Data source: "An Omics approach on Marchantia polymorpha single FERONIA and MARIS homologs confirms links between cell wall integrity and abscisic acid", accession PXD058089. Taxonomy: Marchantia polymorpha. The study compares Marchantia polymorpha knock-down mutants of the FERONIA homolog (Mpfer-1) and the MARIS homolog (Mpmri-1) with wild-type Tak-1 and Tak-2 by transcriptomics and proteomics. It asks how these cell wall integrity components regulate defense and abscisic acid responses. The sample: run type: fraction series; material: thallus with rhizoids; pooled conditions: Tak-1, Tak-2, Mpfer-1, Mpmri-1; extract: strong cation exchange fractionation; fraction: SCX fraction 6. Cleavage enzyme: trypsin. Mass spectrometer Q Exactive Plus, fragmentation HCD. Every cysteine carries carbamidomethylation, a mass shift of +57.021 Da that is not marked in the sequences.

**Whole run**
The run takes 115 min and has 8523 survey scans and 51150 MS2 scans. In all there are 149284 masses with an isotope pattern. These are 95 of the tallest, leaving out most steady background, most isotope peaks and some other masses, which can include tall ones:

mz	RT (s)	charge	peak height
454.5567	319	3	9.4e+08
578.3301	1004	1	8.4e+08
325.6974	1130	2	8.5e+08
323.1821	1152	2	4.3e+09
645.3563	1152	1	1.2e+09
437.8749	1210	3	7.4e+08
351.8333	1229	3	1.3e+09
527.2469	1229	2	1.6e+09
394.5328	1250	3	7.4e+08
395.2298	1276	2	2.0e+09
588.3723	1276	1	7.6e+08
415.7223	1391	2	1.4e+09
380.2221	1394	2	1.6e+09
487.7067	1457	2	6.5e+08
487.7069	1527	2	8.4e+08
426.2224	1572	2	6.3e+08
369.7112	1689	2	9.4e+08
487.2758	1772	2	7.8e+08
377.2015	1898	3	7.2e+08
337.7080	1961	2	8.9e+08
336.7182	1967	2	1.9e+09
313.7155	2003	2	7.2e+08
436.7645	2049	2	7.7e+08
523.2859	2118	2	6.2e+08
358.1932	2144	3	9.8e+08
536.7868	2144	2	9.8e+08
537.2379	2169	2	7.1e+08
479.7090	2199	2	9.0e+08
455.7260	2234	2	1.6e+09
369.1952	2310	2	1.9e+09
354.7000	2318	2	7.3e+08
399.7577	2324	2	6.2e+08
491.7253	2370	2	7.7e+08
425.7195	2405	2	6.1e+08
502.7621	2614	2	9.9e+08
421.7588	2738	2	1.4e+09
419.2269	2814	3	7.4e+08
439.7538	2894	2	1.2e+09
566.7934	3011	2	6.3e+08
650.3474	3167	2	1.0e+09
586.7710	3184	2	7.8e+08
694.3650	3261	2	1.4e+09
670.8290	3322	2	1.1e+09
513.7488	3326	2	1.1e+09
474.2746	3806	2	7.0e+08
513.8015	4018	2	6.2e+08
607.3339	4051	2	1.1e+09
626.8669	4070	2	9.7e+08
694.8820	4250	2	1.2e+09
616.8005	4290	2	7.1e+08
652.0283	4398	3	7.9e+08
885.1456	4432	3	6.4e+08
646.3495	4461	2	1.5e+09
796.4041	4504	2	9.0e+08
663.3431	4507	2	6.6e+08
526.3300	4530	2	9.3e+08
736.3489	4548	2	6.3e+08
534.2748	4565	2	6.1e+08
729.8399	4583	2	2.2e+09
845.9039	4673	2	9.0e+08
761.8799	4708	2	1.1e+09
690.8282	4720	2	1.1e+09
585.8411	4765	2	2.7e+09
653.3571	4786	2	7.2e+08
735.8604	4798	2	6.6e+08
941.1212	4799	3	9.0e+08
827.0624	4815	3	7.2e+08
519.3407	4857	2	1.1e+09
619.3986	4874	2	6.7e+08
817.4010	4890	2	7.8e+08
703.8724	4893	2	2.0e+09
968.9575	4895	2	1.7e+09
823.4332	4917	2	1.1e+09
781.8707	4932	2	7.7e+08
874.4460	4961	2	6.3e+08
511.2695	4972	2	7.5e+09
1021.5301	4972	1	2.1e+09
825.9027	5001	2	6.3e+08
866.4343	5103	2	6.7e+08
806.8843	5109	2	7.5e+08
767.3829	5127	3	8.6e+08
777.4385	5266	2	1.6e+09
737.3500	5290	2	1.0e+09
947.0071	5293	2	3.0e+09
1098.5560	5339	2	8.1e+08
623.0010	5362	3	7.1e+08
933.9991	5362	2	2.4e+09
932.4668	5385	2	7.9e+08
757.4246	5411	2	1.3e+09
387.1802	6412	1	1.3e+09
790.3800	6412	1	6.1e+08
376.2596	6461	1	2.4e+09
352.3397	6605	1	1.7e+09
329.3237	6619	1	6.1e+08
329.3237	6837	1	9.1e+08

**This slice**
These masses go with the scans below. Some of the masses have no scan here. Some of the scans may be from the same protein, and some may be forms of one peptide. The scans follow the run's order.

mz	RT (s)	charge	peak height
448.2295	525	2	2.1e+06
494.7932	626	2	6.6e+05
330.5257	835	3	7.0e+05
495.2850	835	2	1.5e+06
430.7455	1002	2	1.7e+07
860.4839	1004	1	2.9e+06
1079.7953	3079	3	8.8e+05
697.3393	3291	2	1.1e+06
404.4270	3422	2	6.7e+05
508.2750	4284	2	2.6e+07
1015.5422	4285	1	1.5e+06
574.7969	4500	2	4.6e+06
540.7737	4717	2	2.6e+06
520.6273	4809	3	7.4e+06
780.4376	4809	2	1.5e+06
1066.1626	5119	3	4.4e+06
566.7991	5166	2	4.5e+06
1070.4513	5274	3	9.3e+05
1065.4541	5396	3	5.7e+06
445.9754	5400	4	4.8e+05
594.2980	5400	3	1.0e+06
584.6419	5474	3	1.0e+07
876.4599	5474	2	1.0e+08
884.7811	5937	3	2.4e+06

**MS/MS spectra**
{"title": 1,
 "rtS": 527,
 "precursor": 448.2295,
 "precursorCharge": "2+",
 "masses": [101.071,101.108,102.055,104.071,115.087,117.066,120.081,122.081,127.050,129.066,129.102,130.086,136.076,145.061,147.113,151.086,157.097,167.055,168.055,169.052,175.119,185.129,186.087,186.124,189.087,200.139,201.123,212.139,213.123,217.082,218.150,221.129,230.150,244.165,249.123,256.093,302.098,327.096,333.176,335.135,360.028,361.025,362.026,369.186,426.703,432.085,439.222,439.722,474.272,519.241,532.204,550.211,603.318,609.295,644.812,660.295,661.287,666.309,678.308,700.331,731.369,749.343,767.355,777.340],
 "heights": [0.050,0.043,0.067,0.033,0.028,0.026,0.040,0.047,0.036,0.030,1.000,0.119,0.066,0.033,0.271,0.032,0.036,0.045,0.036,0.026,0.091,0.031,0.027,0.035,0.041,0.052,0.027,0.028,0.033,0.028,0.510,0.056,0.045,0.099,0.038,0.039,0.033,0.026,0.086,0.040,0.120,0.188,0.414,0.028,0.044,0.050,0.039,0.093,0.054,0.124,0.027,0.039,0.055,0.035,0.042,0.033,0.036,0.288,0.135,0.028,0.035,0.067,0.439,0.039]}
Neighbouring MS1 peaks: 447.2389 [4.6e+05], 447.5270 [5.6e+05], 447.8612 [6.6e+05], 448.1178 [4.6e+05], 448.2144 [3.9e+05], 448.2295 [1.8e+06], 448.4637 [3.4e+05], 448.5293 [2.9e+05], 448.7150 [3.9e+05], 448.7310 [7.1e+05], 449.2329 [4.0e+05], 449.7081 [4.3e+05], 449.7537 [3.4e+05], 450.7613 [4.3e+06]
Suggested sequence: KTFADDAK 99%
Annotation: a1+ = 101.108 | imm F = 120.081 | y1-H2O+ = 129.102 | y1-NH3+ = 130.086 | y1+ = 147.113 | y2-H2O+ = 200.139 | y2-NH3+ = 201.123 | b2-H2O+ = 212.139 | b2-NH3+ = 213.123 | y2+ = 218.150 | int. TF-CO = 221.129 | b2+ = 230.150 | int. TF = 249.123 | int. ADD = 302.098 | y3+ = 333.176 | parent-H2O++ = 439.222 | y5+ = 519.241 | b6-H2O+ = 660.295 | b6-NH3+ = 661.287 | y6+ = 666.309 | b6+ = 678.308 | b7+ = 749.343 | y7+ = 767.355

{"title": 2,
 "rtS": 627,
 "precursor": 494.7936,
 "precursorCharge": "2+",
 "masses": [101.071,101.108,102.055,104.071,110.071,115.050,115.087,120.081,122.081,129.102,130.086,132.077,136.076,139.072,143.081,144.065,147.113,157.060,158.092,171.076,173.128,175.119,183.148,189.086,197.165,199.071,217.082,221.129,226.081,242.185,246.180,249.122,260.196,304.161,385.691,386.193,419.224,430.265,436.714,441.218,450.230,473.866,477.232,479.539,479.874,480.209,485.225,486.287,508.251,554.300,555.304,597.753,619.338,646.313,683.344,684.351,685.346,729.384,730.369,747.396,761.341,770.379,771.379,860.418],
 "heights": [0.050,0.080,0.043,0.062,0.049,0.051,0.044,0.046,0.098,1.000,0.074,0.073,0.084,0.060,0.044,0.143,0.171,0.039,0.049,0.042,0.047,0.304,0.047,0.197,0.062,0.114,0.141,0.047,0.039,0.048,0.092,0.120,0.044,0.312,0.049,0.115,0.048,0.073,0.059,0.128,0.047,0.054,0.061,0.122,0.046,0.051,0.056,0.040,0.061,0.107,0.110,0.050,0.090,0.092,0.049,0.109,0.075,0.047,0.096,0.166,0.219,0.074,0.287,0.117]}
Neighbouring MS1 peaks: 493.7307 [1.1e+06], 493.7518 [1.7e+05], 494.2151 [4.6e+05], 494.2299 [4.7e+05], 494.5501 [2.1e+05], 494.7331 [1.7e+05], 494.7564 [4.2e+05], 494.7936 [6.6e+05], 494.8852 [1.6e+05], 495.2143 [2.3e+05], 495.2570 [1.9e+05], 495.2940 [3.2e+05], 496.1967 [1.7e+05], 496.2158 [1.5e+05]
Suggested sequence: KIQSLSNAK 90%
Annotation: imm Q = 101.071 | a1+ = 101.108 | y1-H2O+ = 129.102 | y1-NH3+ = 130.086 | y1+ = 147.113 | b2+ = 242.185 | y4+ = 419.224 | y6+ = 619.338 | y7-H2O+ = 729.384 | y7-NH3+ = 730.369 | y7+ = 747.396
Probable second peptide in the scan: DTSELHER [z=2] - y1+ = 175.119 | b2+ = 217.082 | y2+ = 304.161 | y3+ = 441.218 | y4+ = 554.300 | y5+ = 683.344 | y6+ = 770.379

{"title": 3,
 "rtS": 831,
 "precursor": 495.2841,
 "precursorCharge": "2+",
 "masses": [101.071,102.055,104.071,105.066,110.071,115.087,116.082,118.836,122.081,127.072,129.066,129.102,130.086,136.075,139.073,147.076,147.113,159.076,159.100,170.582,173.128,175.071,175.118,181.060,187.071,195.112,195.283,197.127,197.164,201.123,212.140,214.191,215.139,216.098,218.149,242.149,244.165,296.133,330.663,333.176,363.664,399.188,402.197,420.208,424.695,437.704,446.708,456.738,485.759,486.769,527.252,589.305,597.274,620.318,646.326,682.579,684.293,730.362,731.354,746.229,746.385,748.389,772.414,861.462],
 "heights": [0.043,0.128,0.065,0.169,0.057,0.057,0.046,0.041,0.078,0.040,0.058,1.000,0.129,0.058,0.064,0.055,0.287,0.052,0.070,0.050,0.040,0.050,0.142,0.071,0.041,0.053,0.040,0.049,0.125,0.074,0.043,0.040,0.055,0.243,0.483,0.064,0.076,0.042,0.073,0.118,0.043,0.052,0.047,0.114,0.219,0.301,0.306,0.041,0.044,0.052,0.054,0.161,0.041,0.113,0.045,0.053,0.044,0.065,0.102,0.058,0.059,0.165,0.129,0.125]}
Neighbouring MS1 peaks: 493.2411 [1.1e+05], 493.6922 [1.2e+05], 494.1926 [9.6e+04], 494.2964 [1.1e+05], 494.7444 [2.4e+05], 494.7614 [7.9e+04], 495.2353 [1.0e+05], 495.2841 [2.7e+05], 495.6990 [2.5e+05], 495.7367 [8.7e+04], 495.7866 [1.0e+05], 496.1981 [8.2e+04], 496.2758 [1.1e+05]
Compared with scan 2, this peptide measures about 0.98 Da heavier. Recurring here: scan 2's y1+. Shifted by that mass: that scan's y4+ to 420.208, y6+ to 620.318, y7+ to 748.389.
Suggested sequence: KIQSLSN[Deamidated]AK 99%
Annotation: imm Q = 101.071 | y1-H2O+ = 129.102 | y1-NH3+ = 130.086 | y1+ = 147.113 | y2-NH3+ = 201.123 | a2+ = 214.191 | y2+ = 218.149 | y3+ = 333.176 | y4-H2O+ = 402.197 | y4+ = 420.208 | parent-NH3++ = 486.769 | y6+ = 620.318 | y7-H2O+ = 730.362 | y7-NH3+ = 731.354 | y7+ = 748.389 | b7+ = 772.414 | y8+ = 861.462

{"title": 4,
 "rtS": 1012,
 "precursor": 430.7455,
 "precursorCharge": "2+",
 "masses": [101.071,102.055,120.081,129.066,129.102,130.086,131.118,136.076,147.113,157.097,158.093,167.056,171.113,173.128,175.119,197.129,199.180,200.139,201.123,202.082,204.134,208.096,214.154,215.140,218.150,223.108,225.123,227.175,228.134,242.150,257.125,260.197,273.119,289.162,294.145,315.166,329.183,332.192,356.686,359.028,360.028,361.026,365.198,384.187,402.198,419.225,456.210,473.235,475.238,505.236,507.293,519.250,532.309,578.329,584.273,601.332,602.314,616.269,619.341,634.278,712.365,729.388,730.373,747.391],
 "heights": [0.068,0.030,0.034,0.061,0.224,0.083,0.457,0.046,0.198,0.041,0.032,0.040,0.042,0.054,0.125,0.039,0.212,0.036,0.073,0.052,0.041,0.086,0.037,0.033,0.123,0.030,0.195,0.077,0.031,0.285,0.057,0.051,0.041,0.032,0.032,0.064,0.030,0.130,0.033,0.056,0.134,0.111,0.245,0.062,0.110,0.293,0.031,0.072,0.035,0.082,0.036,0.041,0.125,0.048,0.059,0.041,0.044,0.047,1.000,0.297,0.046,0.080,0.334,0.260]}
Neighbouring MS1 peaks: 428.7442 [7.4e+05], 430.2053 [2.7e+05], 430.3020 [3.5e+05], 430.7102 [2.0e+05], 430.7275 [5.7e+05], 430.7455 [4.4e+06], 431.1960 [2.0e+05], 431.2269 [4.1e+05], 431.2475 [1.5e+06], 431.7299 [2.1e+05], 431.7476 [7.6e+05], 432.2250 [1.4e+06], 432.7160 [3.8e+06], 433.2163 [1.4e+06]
Against scan 2, the neutral mass is about 128.10 Da lighter. Shared peaks include scan 2's y1+, y4+ and y6+.
Suggested sequence: IQSLSNAK 99%
Annotation: imm Q = 101.071 | y1-H2O+ = 129.102 | y1-NH3+ = 130.086 | y1+ = 147.113 | y2-H2O+ = 200.139 | y2-NH3+ = 201.123 | int. SN = 202.082 | a2+ = 214.154 | y2+ = 218.150 | b2-NH3+ = 225.123 | b2+ = 242.150 | int. SNA = 273.119 | y3-NH3+ = 315.166 | b3+ = 329.183 | y3+ = 332.192 | y7-H2O++ = 365.198 | y4-NH3+ = 402.198 | y4+ = 419.225 | y5+ = 532.309 | y6-H2O+ = 601.332 | y6-NH3+ = 602.314 | y6+ = 619.341 | y7-H2O+ = 729.388 | y7-NH3+ = 730.373

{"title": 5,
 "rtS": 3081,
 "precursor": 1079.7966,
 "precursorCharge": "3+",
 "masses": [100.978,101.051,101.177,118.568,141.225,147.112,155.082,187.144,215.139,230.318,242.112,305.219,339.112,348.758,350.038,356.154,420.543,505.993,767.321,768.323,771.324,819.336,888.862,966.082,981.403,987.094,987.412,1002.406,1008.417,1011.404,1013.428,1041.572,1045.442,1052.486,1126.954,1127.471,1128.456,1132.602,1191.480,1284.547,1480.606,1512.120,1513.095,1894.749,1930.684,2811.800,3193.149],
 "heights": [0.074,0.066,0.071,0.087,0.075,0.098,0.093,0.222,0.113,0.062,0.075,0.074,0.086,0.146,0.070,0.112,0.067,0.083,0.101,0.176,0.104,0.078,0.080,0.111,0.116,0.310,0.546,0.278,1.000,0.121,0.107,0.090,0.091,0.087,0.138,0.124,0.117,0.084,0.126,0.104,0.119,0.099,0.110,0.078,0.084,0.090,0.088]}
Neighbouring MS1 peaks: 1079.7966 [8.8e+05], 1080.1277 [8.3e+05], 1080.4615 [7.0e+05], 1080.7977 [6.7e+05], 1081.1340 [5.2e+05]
Suggested sequence: LTPGSNTNAEYGAGYGGHTTGYGNEPTM[Oxidation]M[Oxidation]EK 90%
Annotation: y1+ = 147.112 | a2+ = 187.144 | b2+ = 215.139 | int. PGS = 242.112 | int. PGSN = 356.154 | y6+ = 768.323 | y18++ = 981.403 | y19-NH3++ = 1008.417 | y8+ = 1011.404 | y20-CH4SO++ = 1013.428 | y20++ = 1045.442 | y21++ = 1126.954 | y22++ = 1191.480 | y29++ = 1512.120

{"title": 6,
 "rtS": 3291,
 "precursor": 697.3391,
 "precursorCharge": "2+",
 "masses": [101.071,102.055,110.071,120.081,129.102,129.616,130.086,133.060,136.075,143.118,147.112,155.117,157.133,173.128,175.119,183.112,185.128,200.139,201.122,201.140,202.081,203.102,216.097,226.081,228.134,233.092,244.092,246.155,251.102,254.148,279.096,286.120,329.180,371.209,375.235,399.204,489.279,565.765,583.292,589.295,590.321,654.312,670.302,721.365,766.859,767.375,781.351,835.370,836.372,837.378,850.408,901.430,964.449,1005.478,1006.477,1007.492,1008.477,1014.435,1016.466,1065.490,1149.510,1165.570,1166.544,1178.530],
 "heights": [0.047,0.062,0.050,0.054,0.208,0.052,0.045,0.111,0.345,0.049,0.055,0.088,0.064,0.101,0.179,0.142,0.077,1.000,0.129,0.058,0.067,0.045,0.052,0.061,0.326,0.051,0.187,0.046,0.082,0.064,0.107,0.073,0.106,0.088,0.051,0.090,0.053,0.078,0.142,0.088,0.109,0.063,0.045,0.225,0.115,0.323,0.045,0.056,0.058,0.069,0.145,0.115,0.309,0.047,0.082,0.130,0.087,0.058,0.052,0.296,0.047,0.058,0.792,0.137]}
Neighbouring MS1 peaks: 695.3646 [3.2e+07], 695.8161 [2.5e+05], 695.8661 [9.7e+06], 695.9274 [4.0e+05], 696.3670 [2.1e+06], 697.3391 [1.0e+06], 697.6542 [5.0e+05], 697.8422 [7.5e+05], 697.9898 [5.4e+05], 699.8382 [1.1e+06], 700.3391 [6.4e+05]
Suggested sequence: NITTNEMTNSLR 99%
Annotation: imm E = 102.055 | int. SL-CO = 173.128 | y1+ = 175.119 | int. SL-H2O = 183.112 | a2+ = 200.139 | int. SL = 201.122 | a2+ iso1 = 201.140 | int. NS = 202.081 | int. TT = 203.102 | int. TN = 216.097 | int. NE-H2O = 226.081 | b2+ = 228.134 | int. NE = 244.092 | b3+ = 329.180 | y3+ = 375.235 | y4+ = 489.279 | y5+ = 590.321 | y6+ = 721.365 | y7+ = 850.408 | y8+ = 964.449 | y9+ = 1065.490 | y10-NH3+ = 1149.510 | y10+ = 1166.544

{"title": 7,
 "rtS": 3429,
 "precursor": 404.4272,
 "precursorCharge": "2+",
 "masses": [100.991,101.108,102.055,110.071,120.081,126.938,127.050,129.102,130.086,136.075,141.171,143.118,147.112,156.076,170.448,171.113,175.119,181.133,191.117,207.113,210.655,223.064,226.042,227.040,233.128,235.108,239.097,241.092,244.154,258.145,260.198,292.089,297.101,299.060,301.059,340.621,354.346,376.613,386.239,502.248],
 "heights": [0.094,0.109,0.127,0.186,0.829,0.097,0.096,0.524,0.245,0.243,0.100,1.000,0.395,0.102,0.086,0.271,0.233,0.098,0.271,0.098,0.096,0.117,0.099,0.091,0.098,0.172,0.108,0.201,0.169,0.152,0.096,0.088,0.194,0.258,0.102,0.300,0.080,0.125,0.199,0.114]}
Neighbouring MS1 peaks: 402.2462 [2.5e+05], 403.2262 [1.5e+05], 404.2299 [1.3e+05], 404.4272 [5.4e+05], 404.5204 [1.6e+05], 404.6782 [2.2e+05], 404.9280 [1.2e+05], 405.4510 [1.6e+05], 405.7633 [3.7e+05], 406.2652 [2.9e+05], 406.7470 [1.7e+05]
Suggested sequence: no confident match

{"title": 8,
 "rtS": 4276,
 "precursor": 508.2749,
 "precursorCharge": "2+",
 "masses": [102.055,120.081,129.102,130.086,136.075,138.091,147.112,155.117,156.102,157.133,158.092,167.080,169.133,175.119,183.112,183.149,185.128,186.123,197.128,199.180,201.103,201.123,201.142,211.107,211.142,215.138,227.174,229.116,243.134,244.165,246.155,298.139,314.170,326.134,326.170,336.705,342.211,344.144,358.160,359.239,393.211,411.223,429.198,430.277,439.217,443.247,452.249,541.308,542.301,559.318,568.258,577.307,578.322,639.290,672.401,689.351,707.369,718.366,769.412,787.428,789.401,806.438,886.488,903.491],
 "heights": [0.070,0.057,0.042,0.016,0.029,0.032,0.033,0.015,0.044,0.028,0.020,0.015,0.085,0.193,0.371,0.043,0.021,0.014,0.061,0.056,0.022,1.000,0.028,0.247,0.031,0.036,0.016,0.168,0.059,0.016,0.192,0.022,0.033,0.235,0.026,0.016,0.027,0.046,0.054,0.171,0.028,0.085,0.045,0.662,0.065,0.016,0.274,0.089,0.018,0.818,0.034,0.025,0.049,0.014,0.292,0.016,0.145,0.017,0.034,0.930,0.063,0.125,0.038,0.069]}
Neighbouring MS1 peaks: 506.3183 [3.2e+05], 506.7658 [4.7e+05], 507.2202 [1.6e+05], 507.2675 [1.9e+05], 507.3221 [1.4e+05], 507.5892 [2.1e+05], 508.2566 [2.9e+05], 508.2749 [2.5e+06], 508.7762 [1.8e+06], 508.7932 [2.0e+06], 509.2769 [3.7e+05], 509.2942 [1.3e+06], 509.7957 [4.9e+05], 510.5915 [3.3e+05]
Suggested sequence: EVDLEALAR 99%
Annotation: a1+ = 102.055 | int. AL-CO = 157.133 | y1-NH3+ = 158.092 | y1+ = 175.119 | int. AL = 185.128 | a2+ = 201.123 | b2-H2O+ = 211.107 | int. LE-CO = 215.138 | b2+ = 229.116 | int. LE = 243.134 | y2+ = 246.155 | int. LEA = 314.170 | b3-H2O+ = 326.134 | y6++ = 336.705 | y3-NH3+ = 342.211 | b3+ = 344.144 | int. DLE = 358.160 | y3+ = 359.239 | int. DLEA = 429.198 | y4+ = 430.277 | b4-H2O+ = 439.217 | y5-H2O+ = 541.308 | y5+ = 559.318 | b5-H2O+ = 568.258 | b6-H2O+ = 639.290 | y6+ = 672.401 | y7-H2O+ = 769.412 | y7+ = 787.428 | y8+ = 886.488

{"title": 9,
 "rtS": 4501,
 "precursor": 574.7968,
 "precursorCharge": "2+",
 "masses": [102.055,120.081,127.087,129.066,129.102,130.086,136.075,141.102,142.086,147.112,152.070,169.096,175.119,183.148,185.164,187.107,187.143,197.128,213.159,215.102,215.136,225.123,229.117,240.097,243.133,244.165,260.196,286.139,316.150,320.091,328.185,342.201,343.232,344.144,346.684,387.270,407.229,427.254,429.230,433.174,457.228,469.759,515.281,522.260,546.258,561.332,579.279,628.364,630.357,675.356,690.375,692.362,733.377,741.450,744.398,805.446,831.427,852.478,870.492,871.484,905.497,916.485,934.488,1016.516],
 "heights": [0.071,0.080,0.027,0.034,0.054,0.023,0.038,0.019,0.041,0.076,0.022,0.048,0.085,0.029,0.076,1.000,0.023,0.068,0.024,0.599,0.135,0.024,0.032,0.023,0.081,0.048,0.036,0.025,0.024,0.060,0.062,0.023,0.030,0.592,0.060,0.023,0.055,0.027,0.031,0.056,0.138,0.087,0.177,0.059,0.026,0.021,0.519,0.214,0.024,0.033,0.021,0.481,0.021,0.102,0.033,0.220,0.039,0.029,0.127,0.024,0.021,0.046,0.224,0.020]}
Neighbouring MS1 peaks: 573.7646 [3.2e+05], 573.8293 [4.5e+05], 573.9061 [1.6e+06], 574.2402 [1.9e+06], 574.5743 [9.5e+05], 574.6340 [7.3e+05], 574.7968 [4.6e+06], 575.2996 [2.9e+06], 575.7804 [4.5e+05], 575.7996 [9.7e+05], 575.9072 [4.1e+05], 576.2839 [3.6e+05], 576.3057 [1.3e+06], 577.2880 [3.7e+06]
Suggested sequence: DVEILGDM[Oxidation]LK 99%
Annotation: imm E = 102.055 | y1-H2O+ = 129.102 | y1-NH3+ = 130.086 | y1+ = 147.112 | a2+ = 187.107 | b2+ = 215.102 | int. EI-CO = 215.136 | int. EI-H2O = 225.123 | int. VE = 229.117 | int. EI = 243.133 | y2+ = 260.196 | int. LGD = 286.139 | a3+ = 316.150 | int. GDM[Oxidation] = 320.091 | int. VEI = 342.201 | y3-CH4SO+ = 343.232 | b3+ = 344.144 | y6++ = 346.684 | y3+ = 407.229 | a4+ = 429.230 | int. LGDM[Oxidation] = 433.174 | b4+ = 457.228 | y5-CH4SO+ = 515.281 | y4+ = 522.260 | y5+ = 579.279 | y6-CH4SO+ = 628.364 | y6+ = 692.362 | y7-CH4SO+ = 741.450 | y7+ = 805.446 | y8-CH4SO+ = 870.492 | y8-H2O+ = 916.485 | y8+ = 934.488

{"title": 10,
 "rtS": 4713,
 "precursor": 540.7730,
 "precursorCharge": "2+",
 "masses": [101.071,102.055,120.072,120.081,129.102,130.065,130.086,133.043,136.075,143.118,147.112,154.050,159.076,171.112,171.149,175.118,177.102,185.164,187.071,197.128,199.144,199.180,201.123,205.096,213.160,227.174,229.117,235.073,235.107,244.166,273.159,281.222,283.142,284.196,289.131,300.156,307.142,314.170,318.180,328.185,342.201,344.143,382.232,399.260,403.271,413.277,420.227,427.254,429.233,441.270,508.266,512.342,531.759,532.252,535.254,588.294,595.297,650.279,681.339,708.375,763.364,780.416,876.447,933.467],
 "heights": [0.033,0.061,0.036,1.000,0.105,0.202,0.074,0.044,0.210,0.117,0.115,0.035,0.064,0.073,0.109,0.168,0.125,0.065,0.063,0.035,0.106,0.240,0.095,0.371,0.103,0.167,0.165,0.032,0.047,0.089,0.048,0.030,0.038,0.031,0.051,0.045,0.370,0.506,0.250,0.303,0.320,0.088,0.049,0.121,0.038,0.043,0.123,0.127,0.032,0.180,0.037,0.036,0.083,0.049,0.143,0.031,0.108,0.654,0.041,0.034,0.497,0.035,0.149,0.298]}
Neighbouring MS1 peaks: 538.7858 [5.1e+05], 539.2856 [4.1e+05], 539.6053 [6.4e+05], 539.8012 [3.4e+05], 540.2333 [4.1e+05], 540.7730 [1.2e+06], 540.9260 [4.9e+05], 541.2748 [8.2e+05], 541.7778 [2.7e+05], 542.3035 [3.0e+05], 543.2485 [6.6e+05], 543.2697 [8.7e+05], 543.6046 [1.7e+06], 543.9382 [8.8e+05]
Suggested sequence: FGLIN[Deamidated]DICK 99%
Annotation: imm F = 120.081 | y1-H2O+ = 129.102 | y1-NH3+ = 130.086 | imm C(cam) = 133.043 | int. GL-CO = 143.118 | y1+ = 147.112 | int. GL = 171.112 | a2+ = 177.102 | int. LI-CO = 199.180 | int. IN[Deamidated]-CO = 201.123 | b2+ = 205.096 | int. LI = 227.174 | int. IN[Deamidated] = 229.117 | int. GLI = 284.196 | y2-H2O+ = 289.131 | y2+ = 307.142 | b3+ = 318.180 | int. LIN[Deamidated] = 342.201 | int. IN[Deamidated]D = 344.143 | y3+ = 420.227 | y4+ = 535.254 | y5+ = 650.279 | y6+ = 763.364 | y7+ = 876.447 | y8+ = 933.467

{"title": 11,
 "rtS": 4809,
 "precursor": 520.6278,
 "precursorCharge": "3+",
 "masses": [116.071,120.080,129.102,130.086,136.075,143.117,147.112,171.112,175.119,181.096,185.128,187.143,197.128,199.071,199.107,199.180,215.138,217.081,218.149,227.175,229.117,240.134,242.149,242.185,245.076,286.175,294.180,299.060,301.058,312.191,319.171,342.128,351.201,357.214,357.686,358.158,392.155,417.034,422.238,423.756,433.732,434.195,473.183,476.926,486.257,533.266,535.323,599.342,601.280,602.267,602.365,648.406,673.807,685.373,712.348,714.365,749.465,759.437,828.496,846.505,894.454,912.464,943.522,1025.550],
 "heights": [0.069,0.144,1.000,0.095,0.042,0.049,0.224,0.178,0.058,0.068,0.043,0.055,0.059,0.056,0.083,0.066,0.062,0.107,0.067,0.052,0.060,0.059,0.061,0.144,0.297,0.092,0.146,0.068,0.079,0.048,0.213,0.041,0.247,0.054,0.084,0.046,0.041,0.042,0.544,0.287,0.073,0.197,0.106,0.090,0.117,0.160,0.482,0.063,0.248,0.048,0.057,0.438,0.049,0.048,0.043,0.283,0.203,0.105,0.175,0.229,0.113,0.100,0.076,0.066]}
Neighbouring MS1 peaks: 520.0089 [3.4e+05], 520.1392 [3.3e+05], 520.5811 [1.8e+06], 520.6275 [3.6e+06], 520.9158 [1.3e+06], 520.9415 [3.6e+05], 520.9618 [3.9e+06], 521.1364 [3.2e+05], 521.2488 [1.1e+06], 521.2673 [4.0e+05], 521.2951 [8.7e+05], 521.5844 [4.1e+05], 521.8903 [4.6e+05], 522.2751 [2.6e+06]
Suggested sequence: IKN[Deamidated]EIDPTLIAGFK 98%
Annotation: imm F = 120.080 | y1-H2O+ = 129.102 | y1-NH3+ = 130.086 | y1+ = 147.112 | int. PT-CO = 171.112 | int. PT-H2O = 181.096 | int. IA = 185.128 | int. TL-CO = 187.143 | int. TL-H2O = 197.128 | int. PT = 199.107 | int. LI-CO = 199.180 | int. TL = 215.138 | int. N[Deamidated]E-CO = 217.081 | int. LI = 227.175 | int. ID = 229.117 | int. IAG = 242.149 | b2+ = 242.185 | int. N[Deamidated]E = 245.076 | y2+ = 294.180 | int. PTL = 312.191 | y3+ = 351.201 | b3+ = 357.214 | b6++ = 357.686 | int. N[Deamidated]EI = 358.158 | y4+ = 422.238 | y8++ = 423.756 | int. N[Deamidated]EID = 473.183 | b4+ = 486.257 | y5+ = 535.323 | b5+ = 599.342 | y6+ = 648.406 | b6+ = 714.365 | y8-H2O+ = 828.496 | y8+ = 846.505 | b8-H2O+ = 894.454 | b8+ = 912.464 | y9-H2O+ = 943.522 | b9+ = 1025.550

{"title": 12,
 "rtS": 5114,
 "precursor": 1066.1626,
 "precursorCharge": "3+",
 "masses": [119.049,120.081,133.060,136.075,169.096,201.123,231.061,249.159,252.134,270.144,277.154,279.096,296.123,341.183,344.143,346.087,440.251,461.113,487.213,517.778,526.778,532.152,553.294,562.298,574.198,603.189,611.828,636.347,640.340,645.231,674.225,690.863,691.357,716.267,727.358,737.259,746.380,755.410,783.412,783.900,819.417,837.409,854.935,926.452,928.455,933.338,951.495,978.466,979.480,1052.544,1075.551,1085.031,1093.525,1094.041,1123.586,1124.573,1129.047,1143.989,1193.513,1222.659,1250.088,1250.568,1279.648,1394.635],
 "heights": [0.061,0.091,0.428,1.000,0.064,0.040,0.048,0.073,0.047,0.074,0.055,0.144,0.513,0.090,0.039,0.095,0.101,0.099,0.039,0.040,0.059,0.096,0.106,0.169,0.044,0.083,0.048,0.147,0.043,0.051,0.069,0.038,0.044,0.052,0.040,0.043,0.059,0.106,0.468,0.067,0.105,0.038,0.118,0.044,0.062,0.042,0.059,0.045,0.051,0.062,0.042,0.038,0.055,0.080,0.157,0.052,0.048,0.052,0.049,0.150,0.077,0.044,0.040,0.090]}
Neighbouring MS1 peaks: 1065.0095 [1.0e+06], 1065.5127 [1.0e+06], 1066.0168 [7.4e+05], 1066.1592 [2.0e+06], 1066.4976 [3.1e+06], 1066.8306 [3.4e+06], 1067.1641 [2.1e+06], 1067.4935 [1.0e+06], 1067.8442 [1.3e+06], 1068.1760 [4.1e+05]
Suggested sequence: FPDRPAVPATAVGTEGAAFTSAAAADDDDLYN 90%
Annotation: imm F = 120.081 | y1+ = 133.060 | imm Y = 136.075 | int. PA = 169.096 | int. DD = 231.061 | int. LY-CO = 249.159 | int. PAT-H2O = 252.134 | int. PAT = 270.144 | int. LY = 277.154 | y2-NH3+ = 279.096 | y2+ = 296.123 | int. PATA = 341.183 | int. DDL = 344.143 | int. DDD = 346.087 | int. PATAV = 440.251 | int. DDDD = 461.113 | b10-H2O++ = 517.778 | b10++ = 526.778 | b11-H2O++ = 553.294 | b11++ = 562.298 | b12++ = 611.828 | int. PDRPAV = 636.347 | b13++ = 640.340 | b14++ = 690.863 | y6-NH3+ = 737.259 | b15-H2O++ = 746.380 | b7+ = 783.412 | b16++ = 783.900 | b17++ = 819.417 | b18++ = 854.935 | b19++ = 928.455 | b9+ = 951.495 | b10+ = 1052.544 | b23-NH3++ = 1085.031 | b11+ = 1123.586 | b24++ = 1129.047 | b12+ = 1222.659 | b29++ = 1394.635

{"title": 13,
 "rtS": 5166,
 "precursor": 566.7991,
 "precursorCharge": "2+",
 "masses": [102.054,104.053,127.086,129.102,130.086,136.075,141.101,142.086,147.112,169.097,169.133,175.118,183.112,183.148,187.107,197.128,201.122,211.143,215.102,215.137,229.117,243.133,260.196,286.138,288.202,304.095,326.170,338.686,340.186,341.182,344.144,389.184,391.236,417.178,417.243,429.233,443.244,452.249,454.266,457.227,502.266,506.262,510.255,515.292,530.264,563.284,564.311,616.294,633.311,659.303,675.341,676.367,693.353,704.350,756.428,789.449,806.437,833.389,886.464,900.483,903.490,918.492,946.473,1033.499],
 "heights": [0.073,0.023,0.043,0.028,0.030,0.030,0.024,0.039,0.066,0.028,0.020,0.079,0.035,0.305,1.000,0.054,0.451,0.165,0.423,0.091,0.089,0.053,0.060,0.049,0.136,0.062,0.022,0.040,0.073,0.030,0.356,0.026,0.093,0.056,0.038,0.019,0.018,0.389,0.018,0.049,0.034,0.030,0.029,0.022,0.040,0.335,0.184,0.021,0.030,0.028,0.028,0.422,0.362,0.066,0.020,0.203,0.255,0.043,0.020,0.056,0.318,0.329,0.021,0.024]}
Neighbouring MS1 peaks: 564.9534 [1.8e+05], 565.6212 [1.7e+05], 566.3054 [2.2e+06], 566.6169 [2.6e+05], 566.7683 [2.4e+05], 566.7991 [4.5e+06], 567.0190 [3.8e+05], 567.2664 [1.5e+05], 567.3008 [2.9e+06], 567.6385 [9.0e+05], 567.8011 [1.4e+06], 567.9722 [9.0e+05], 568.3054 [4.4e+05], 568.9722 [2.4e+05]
Against scan 9, the neutral mass is about 16.00 Da lighter. The peaks in common include scan 9's b2+, b3+, b4+, y1+ and y2+. Moved by the same mass, divided by the ion's charge: scan 9's y3+ to 391.236, y4+ to 506.262, y5+ to 563.284, y6+ to 676.367, y6++ to 338.686.
Suggested sequence: DVEILGDMLK 99%
Annotation: imm E = 102.054 | imm M = 104.053 | y1-H2O+ = 129.102 | y1-NH3+ = 130.086 | y1+ = 147.112 | a2+ = 187.107 | int. VE-CO = 201.122 | b2+ = 215.102 | int. EI-CO = 215.137 | int. VE = 229.117 | int. EI = 243.133 | y2+ = 260.196 | int. LGD = 286.138 | int. GDM = 304.095 | y6++ = 338.686 | b3+ = 344.144 | y3+ = 391.236 | int. LGDM = 417.178 | b4+ = 457.227 | y4+ = 506.262 | y5+ = 563.284 | y6+ = 676.367 | y7+ = 789.449 | y8-H2O+ = 900.483 | y8+ = 918.492
Probable second peptide in the scan: VSLEACVQAR [z=2] - y1+ = 175.118 | b4+ = 429.233 | y5+ = 633.311 | y6+ = 704.350 | y7+ = 833.389 | y8+ = 946.473 | y9+ = 1033.499

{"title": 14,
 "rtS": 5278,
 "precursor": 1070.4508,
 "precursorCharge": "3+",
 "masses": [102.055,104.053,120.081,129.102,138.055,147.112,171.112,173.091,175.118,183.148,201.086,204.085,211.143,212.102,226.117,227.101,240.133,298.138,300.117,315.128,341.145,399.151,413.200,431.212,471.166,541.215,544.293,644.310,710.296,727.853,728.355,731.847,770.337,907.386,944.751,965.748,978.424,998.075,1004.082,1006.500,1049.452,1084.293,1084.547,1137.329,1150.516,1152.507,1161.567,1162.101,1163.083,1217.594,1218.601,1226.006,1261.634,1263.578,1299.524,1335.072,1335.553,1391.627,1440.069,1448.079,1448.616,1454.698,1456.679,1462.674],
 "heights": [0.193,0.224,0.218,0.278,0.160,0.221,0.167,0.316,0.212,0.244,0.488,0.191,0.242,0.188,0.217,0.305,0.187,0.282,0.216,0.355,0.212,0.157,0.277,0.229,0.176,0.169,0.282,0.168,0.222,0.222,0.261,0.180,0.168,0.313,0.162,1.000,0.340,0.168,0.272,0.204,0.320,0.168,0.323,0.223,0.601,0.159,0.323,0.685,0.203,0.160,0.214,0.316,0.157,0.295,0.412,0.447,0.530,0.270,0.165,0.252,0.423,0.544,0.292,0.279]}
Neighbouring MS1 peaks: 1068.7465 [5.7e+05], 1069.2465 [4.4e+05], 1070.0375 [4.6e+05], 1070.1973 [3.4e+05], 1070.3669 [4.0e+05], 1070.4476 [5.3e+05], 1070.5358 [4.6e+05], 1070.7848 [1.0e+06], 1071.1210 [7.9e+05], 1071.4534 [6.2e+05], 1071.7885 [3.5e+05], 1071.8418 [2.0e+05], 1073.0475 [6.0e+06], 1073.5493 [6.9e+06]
Suggested sequence: AENPEAM[Oxidation]EEDEEEEVAQITAAHFEESMK 90%
Annotation: imm E = 102.055 | imm M = 104.053 | imm F = 120.081 | y1-H2O+ = 129.102 | y1+ = 147.112 | a2+ = 173.091 | b2+ = 201.086 | int. PEA = 298.138 | b3+ = 315.128 | int. ENP = 341.145 | b5+ = 541.215 | y13++ = 731.847 | y6+ = 770.337 | y7+ = 907.386 | y8+ = 978.424 | y9+ = 1049.452 | y10+ = 1150.516 | y20-H2O++ = 1152.507 | y21++ = 1226.006 | y11+ = 1263.578 | y22++ = 1299.524 | y23++ = 1335.072 | y12+ = 1391.627 | y25++ = 1448.079 | y13+ = 1462.674

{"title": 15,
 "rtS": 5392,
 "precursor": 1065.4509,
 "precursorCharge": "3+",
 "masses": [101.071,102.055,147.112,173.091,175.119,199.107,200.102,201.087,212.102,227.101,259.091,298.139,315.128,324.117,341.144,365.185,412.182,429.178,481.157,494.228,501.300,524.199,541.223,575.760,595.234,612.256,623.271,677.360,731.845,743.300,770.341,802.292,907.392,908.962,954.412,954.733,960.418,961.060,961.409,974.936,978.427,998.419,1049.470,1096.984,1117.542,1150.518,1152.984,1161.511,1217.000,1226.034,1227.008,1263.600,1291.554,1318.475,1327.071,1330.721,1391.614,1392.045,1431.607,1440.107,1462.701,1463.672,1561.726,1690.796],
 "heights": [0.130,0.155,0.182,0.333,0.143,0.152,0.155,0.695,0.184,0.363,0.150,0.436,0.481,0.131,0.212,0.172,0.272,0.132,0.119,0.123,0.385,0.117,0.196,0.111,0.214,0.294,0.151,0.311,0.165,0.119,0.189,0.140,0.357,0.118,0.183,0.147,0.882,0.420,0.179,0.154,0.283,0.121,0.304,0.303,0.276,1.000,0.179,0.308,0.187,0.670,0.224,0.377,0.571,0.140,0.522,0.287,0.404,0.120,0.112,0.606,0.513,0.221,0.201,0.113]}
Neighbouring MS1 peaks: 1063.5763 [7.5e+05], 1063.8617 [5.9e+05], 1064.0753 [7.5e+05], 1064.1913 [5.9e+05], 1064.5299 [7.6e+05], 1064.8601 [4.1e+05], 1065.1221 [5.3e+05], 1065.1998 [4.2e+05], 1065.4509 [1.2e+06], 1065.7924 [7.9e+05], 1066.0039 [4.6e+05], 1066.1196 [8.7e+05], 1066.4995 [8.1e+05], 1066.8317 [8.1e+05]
Suggested sequence: AENPEAMEEDEEEEVAQITAAHFEESMK selected as M+1 99%
Annotation: imm Q = 101.071 | imm E = 102.055 | y1+ = 147.112 | a2+ = 173.091 | int. PE-CO = 199.107 | int. AQ = 200.102 | b2+ = 201.087 | int. NP = 212.102 | int. PE = 227.101 | int. EE = 259.091 | int. PEA = 298.139 | b3+ = 315.128 | int. ENP = 341.144 | y3+ = 365.185 | b4+ = 412.182 | int. PEAM = 429.178 | y4+ = 494.228 | b5-NH3+ = 524.199 | b5+ = 541.223 | y10++ = 575.760 | b6-NH3+ = 595.234 | b6+ = 612.256 | y5+ = 623.271 | y13++ = 731.845 | b7+ = 743.300 | y6+ = 770.341 | y7+ = 907.392 | y8-H2O+ = 960.418 | y8-NH3+ = 961.409 | y17++ = 974.936 | y8+ = 978.427 | y26+++ = 998.419 | y9+ = 1049.470 | y19++ = 1096.984 | y10+ = 1150.518 | y20-NH3++ = 1152.984 | y20++ = 1161.511 | y21-H2O++ = 1217.000 | y21++ = 1226.034 | y11+ = 1263.600 | y22++ = 1291.554 | y23++ = 1327.071 | y24++ = 1391.614 | y25-NH3++ = 1431.607 | y25++ = 1440.107 | y13+ = 1462.701 | y15+ = 1690.796

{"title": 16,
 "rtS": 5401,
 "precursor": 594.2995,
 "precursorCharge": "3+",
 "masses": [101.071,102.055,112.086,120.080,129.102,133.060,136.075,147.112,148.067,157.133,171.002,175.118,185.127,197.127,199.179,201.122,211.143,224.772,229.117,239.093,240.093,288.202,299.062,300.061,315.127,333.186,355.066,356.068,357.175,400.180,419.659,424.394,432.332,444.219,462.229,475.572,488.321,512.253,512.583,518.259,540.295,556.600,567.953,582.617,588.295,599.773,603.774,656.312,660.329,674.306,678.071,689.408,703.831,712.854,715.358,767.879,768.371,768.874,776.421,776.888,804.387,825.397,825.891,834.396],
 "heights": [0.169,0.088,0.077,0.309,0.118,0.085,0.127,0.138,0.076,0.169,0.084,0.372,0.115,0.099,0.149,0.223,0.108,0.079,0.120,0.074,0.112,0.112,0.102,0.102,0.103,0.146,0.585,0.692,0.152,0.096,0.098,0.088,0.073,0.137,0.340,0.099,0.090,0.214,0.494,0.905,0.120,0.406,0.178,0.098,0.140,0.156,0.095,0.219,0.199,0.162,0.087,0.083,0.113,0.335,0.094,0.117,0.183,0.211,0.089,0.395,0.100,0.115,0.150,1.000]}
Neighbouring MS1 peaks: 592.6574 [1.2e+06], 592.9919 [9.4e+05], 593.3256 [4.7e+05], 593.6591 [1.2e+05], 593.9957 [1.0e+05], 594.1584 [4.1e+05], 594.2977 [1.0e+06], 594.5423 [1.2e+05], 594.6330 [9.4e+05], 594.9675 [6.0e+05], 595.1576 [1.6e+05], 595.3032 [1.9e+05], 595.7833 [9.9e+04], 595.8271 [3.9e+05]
Suggested sequence: LDQLIYIPLPDEASR with a calcium ion in place of two protons (+37.947 Da) (unlocalised) 90%
Annotation: imm Q = 101.071 | imm E = 102.055 | imm R-NH3 = 112.086 | imm Y = 136.075 | y1+ = 175.118 | a2+ = 201.122 | b2+ = 229.117 | y3+ = 333.186 | b3+ = 357.175 | y4-H2O+ = 444.219 | y4+ = 462.229 | y12+++ = 475.572 | y13+++ = 518.259 | y14+++ = 556.600 | parent-H2O+++ = 588.295 | y10++ = 599.773 | y11++ = 656.312 | y12++ = 712.854 | y13-H2O++ = 767.879 | y13-NH3++ = 768.371 | y13-NH3++ iso1 = 768.874 | y13++ = 776.888 | y14-H2O++ = 825.397 | y14-NH3++ = 825.891 | y14++ = 834.396

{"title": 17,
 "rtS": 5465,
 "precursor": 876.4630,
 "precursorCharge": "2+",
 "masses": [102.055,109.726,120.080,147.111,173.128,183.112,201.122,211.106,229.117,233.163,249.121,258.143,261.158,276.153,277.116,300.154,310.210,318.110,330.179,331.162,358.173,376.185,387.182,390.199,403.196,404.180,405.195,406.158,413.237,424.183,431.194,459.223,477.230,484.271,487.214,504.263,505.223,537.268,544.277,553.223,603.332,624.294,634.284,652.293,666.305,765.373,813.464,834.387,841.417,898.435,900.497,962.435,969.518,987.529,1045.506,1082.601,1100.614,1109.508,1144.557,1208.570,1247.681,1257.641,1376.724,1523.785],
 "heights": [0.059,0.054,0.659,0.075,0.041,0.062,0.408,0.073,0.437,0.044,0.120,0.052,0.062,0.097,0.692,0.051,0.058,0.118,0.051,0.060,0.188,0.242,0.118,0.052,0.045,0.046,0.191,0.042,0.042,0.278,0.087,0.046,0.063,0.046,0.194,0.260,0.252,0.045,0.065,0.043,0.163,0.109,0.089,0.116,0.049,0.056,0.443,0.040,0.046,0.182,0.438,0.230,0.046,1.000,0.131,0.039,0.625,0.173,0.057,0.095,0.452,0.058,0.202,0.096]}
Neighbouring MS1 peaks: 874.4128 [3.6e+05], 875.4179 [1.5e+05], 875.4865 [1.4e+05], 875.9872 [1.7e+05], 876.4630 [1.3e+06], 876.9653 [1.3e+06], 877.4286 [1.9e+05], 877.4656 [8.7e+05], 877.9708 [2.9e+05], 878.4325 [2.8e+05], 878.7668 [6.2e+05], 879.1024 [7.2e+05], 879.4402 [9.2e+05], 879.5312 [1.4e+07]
Suggested sequence: EVFEFLSSPIVVEEK 99%
Annotation: a1+ = 102.055 | imm F = 120.080 | y1+ = 147.111 | a2+ = 201.122 | b2-H2O+ = 211.106 | b2+ = 229.117 | int. FL-CO = 233.163 | int. FE-CO = 249.121 | y2-H2O+ = 258.143 | int. FL = 261.158 | y2+ = 276.153 | int. FE = 277.116 | int. PIV = 310.210 | b3-H2O+ = 358.173 | b3+ = 376.185 | y3-H2O+ = 387.182 | int. EFL = 390.199 | y3+ = 405.195 | int. FEF = 424.183 | a4+ = 477.230 | b4-H2O+ = 487.214 | y4+ = 504.263 | b4+ = 505.223 | int. FEFL = 537.268 | y5+ = 603.332 | a5+ = 624.294 | b5-H2O+ = 634.284 | b5+ = 652.293 | b6+ = 765.373 | y7+ = 813.464 | y8+ = 900.497 | y9-H2O+ = 969.518 | y9+ = 987.529 | y10-H2O+ = 1082.601 | y10+ = 1100.614 | y11+ = 1247.681 | y12+ = 1376.724 | y13+ = 1523.785

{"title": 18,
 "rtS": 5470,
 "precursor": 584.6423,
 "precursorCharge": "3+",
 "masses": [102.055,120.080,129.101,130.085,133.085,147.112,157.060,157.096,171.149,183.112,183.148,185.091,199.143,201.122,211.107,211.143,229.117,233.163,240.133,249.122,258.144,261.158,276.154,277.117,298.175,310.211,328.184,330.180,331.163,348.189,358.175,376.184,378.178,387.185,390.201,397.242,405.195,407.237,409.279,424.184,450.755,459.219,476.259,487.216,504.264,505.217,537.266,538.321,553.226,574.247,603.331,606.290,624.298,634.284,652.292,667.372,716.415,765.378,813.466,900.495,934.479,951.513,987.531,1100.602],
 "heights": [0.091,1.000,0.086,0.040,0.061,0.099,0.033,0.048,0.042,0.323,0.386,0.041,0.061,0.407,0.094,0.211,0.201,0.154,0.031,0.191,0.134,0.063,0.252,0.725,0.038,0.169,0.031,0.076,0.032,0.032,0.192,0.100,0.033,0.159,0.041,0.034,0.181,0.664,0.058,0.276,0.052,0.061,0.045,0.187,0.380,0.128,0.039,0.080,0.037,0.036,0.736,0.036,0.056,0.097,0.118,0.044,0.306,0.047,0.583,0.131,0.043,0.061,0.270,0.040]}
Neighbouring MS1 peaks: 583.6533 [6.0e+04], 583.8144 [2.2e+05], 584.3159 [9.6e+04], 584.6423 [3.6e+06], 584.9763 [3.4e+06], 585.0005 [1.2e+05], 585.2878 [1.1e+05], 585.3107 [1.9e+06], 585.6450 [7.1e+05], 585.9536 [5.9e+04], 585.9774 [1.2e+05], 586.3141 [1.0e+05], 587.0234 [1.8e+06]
The same neutral mass as scan 17, in a different charge state and at about the same time. Shared peaks include scan 17's y1+, y2+, y3+, y4+, y5+, y7+, y8+ and y9+.
Suggested sequence: EVFEFLSSPIVVEEK 99%
Annotation: a1+ = 102.055 | imm F = 120.080 | y1-H2O+ = 129.101 | y1-NH3+ = 130.085 | y1+ = 147.112 | int. SP-CO = 157.096 | int. VV-CO = 171.149 | int. PI-CO = 183.148 | int. SP = 185.091 | int. VV = 199.143 | a2+ = 201.122 | b2-H2O+ = 211.107 | int. PI = 211.143 | b2+ = 229.117 | int. FL-CO = 233.163 | int. FE-CO = 249.122 | y2-H2O+ = 258.144 | int. FL = 261.158 | y2+ = 276.154 | int. FE = 277.117 | int. SPI = 298.175 | int. PIV = 310.211 | int. VVE = 328.184 | a3+ = 348.189 | b3-H2O+ = 358.175 | b3+ = 376.184 | y3-H2O+ = 387.185 | int. EFL = 390.201 | int. SPIV = 397.242 | y3+ = 405.195 | y7++ = 407.237 | int. PIVV = 409.279 | int. FEF = 424.184 | y8++ = 450.755 | b4-H2O+ = 487.216 | y4+ = 504.264 | int. FEFL = 537.266 | int. PIVVE = 538.321 | y5+ = 603.331 | a5+ = 624.298 | b5-H2O+ = 634.284 | b5+ = 652.292 | y6+ = 716.415 | b6+ = 765.378 | y7+ = 813.466 | y8+ = 900.495 | y9+ = 987.531

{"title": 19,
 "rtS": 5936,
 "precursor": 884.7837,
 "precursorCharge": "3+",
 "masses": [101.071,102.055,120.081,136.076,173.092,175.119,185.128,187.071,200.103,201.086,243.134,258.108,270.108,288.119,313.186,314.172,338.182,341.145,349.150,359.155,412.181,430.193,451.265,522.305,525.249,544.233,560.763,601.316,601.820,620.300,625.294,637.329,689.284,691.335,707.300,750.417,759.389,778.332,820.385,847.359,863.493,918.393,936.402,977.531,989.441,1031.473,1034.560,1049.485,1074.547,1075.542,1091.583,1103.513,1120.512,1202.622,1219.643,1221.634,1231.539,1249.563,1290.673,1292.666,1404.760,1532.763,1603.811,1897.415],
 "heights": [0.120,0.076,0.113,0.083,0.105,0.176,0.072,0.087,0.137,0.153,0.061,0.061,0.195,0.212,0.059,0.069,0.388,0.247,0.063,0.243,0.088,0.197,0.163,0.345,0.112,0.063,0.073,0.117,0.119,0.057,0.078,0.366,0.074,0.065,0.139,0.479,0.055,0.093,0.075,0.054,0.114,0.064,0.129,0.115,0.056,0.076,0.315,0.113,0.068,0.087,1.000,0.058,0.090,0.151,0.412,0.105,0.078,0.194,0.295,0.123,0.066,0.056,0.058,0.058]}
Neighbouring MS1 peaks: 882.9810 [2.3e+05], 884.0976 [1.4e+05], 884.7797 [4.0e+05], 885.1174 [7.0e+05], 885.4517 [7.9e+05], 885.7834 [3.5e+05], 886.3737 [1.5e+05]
Suggested sequence: ADTAAGGYASALAELAQGGNILDAIYR 99%
Annotation: imm Q = 101.071 | imm E = 102.055 | imm Y = 136.076 | int. TA = 173.092 | y1+ = 175.119 | int. AL = 185.128 | b2+ = 187.071 | int. AQ = 200.103 | int. AE = 201.086 | int. EL = 243.134 | b3-H2O+ = 270.108 | b3+ = 288.119 | int. LAQ = 313.186 | int. LAE = 314.172 | y2+ = 338.182 | b4-H2O+ = 341.145 | int. AGGY = 349.150 | b4+ = 359.155 | b5-H2O+ = 412.181 | b5+ = 430.193 | y3+ = 451.265 | y4+ = 522.305 | b7+ = 544.233 | y11-H2O++ = 601.316 | y11-NH3++ = 601.820 | y5-NH3+ = 620.300 | y5+ = 637.329 | b8-H2O+ = 689.284 | b8+ = 707.300 | y6+ = 750.417 | b9+ = 778.332 | b10-H2O+ = 847.359 | y7+ = 863.493 | b11-H2O+ = 918.393 | b11+ = 936.402 | y8+ = 977.531 | b12-H2O+ = 1031.473 | y9+ = 1034.560 | b12+ = 1049.485 | y10-NH3+ = 1074.547 | y10-NH3+ iso1 = 1075.542 | y10+ = 1091.583 | b13+ = 1120.512 | y11-NH3+ = 1202.622 | y11+ = 1219.643 | b14-H2O+ = 1231.539 | b14+ = 1249.563 | y12+ = 1290.673

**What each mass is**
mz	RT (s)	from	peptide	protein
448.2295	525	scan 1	KTFADDAK	ATP synthase delta chain, chloroplastic (A0A176WST2)
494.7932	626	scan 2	KIQSLSNAK	ATP synthase delta chain, chloroplastic (A0A176WST2)
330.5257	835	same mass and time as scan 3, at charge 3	KIQSLSN[Deamidated]AK	ATP synthase delta chain, chloroplastic (A0A176WST2)
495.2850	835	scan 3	KIQSLSN[Deamidated]AK	ATP synthase delta chain, chloroplastic (A0A176WST2)
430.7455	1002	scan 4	IQSLSNAK	ATP synthase delta chain, chloroplastic (A0A176WST2)
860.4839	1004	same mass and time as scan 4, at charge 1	IQSLSNAK	ATP synthase delta chain, chloroplastic (A0A176WST2)
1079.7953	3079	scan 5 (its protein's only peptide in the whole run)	LTPGSNTNAEYGAGYGGHTTGYGNEPTM[Oxidation]M[Oxidation]EK	Dehydrin (A0A176VD69) (rests on one peptide)
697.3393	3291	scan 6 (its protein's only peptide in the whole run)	NITTNEMTNSLR	S-acyltransferase (A0A176WHY9) (rests on one peptide)
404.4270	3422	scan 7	no label	-
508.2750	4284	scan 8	EVDLEALAR	Uncharacterized protein (A0A176WJS4)
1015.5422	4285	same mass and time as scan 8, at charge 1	EVDLEALAR	Uncharacterized protein (A0A176WJS4)
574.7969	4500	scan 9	DVEILGDM[Oxidation]LK	ATP synthase delta chain, chloroplastic (A0A176WST2)
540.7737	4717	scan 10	FGLIN[Deamidated]DICK	ATP synthase delta chain, chloroplastic (A0A176WST2)
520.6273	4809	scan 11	IKN[Deamidated]EIDPTLIAGFK	ATP synthase delta chain, chloroplastic (A0A176WST2)
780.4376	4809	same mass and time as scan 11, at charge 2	IKN[Deamidated]EIDPTLIAGFK	ATP synthase delta chain, chloroplastic (A0A176WST2)
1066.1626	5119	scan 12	FPDRPAVPATAVGTEGAAFTSAAAADDDDLYN	Uncharacterized protein (A0A176WJS4)
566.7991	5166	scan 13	DVEILGDMLK	ATP synthase delta chain, chloroplastic (A0A176WST2)
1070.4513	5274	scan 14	AENPEAM[Oxidation]EEDEEEEVAQITAAHFEESMK	Uncharacterized protein (A0A176WJS4)
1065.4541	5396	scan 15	AENPEAMEEDEEEEVAQITAAHFEESMK selected as M+1	Uncharacterized protein (A0A176WJS4)
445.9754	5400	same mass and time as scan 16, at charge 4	LDQLIYIPLPDEASR + a calcium ion in place of two protons (+37.947 Da) (site open)	Uncharacterized protein (A0A176WJS4)
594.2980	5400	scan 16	LDQLIYIPLPDEASR, carrying a calcium ion in place of two protons (+37.947 Da) at an undetermined site	Uncharacterized protein (A0A176WJS4)
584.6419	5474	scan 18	EVFEFLSSPIVVEEK	ATP synthase delta chain, chloroplastic (A0A176WST2)
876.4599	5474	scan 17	EVFEFLSSPIVVEEK	ATP synthase delta chain, chloroplastic (A0A176WST2)
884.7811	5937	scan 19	ADTAAGGYASALAELAQGGNILDAIYR	ATP synthase delta chain, chloroplastic (A0A176WST2)

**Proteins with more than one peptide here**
- Scans 1, 2, 3, 4, 9, 10, 11, 13, 17, 18 and 19: 8 peptides of ATP synthase delta chain, chloroplastic (AXG93_1356s1050, A0A176WST2). These scans cover residues 245-281, 284-298, 304-311, 329-337, 371-379 and 383-396 of its 431 residues.
- Scans 8, 12, 14, 15 and 16: 4 peptides of Uncharacterized protein (AXG93_1200s1510, A0A176WJS4). These scans cover residues 651-665, 681-689, 726-753 and 786-817 of its 817 residues.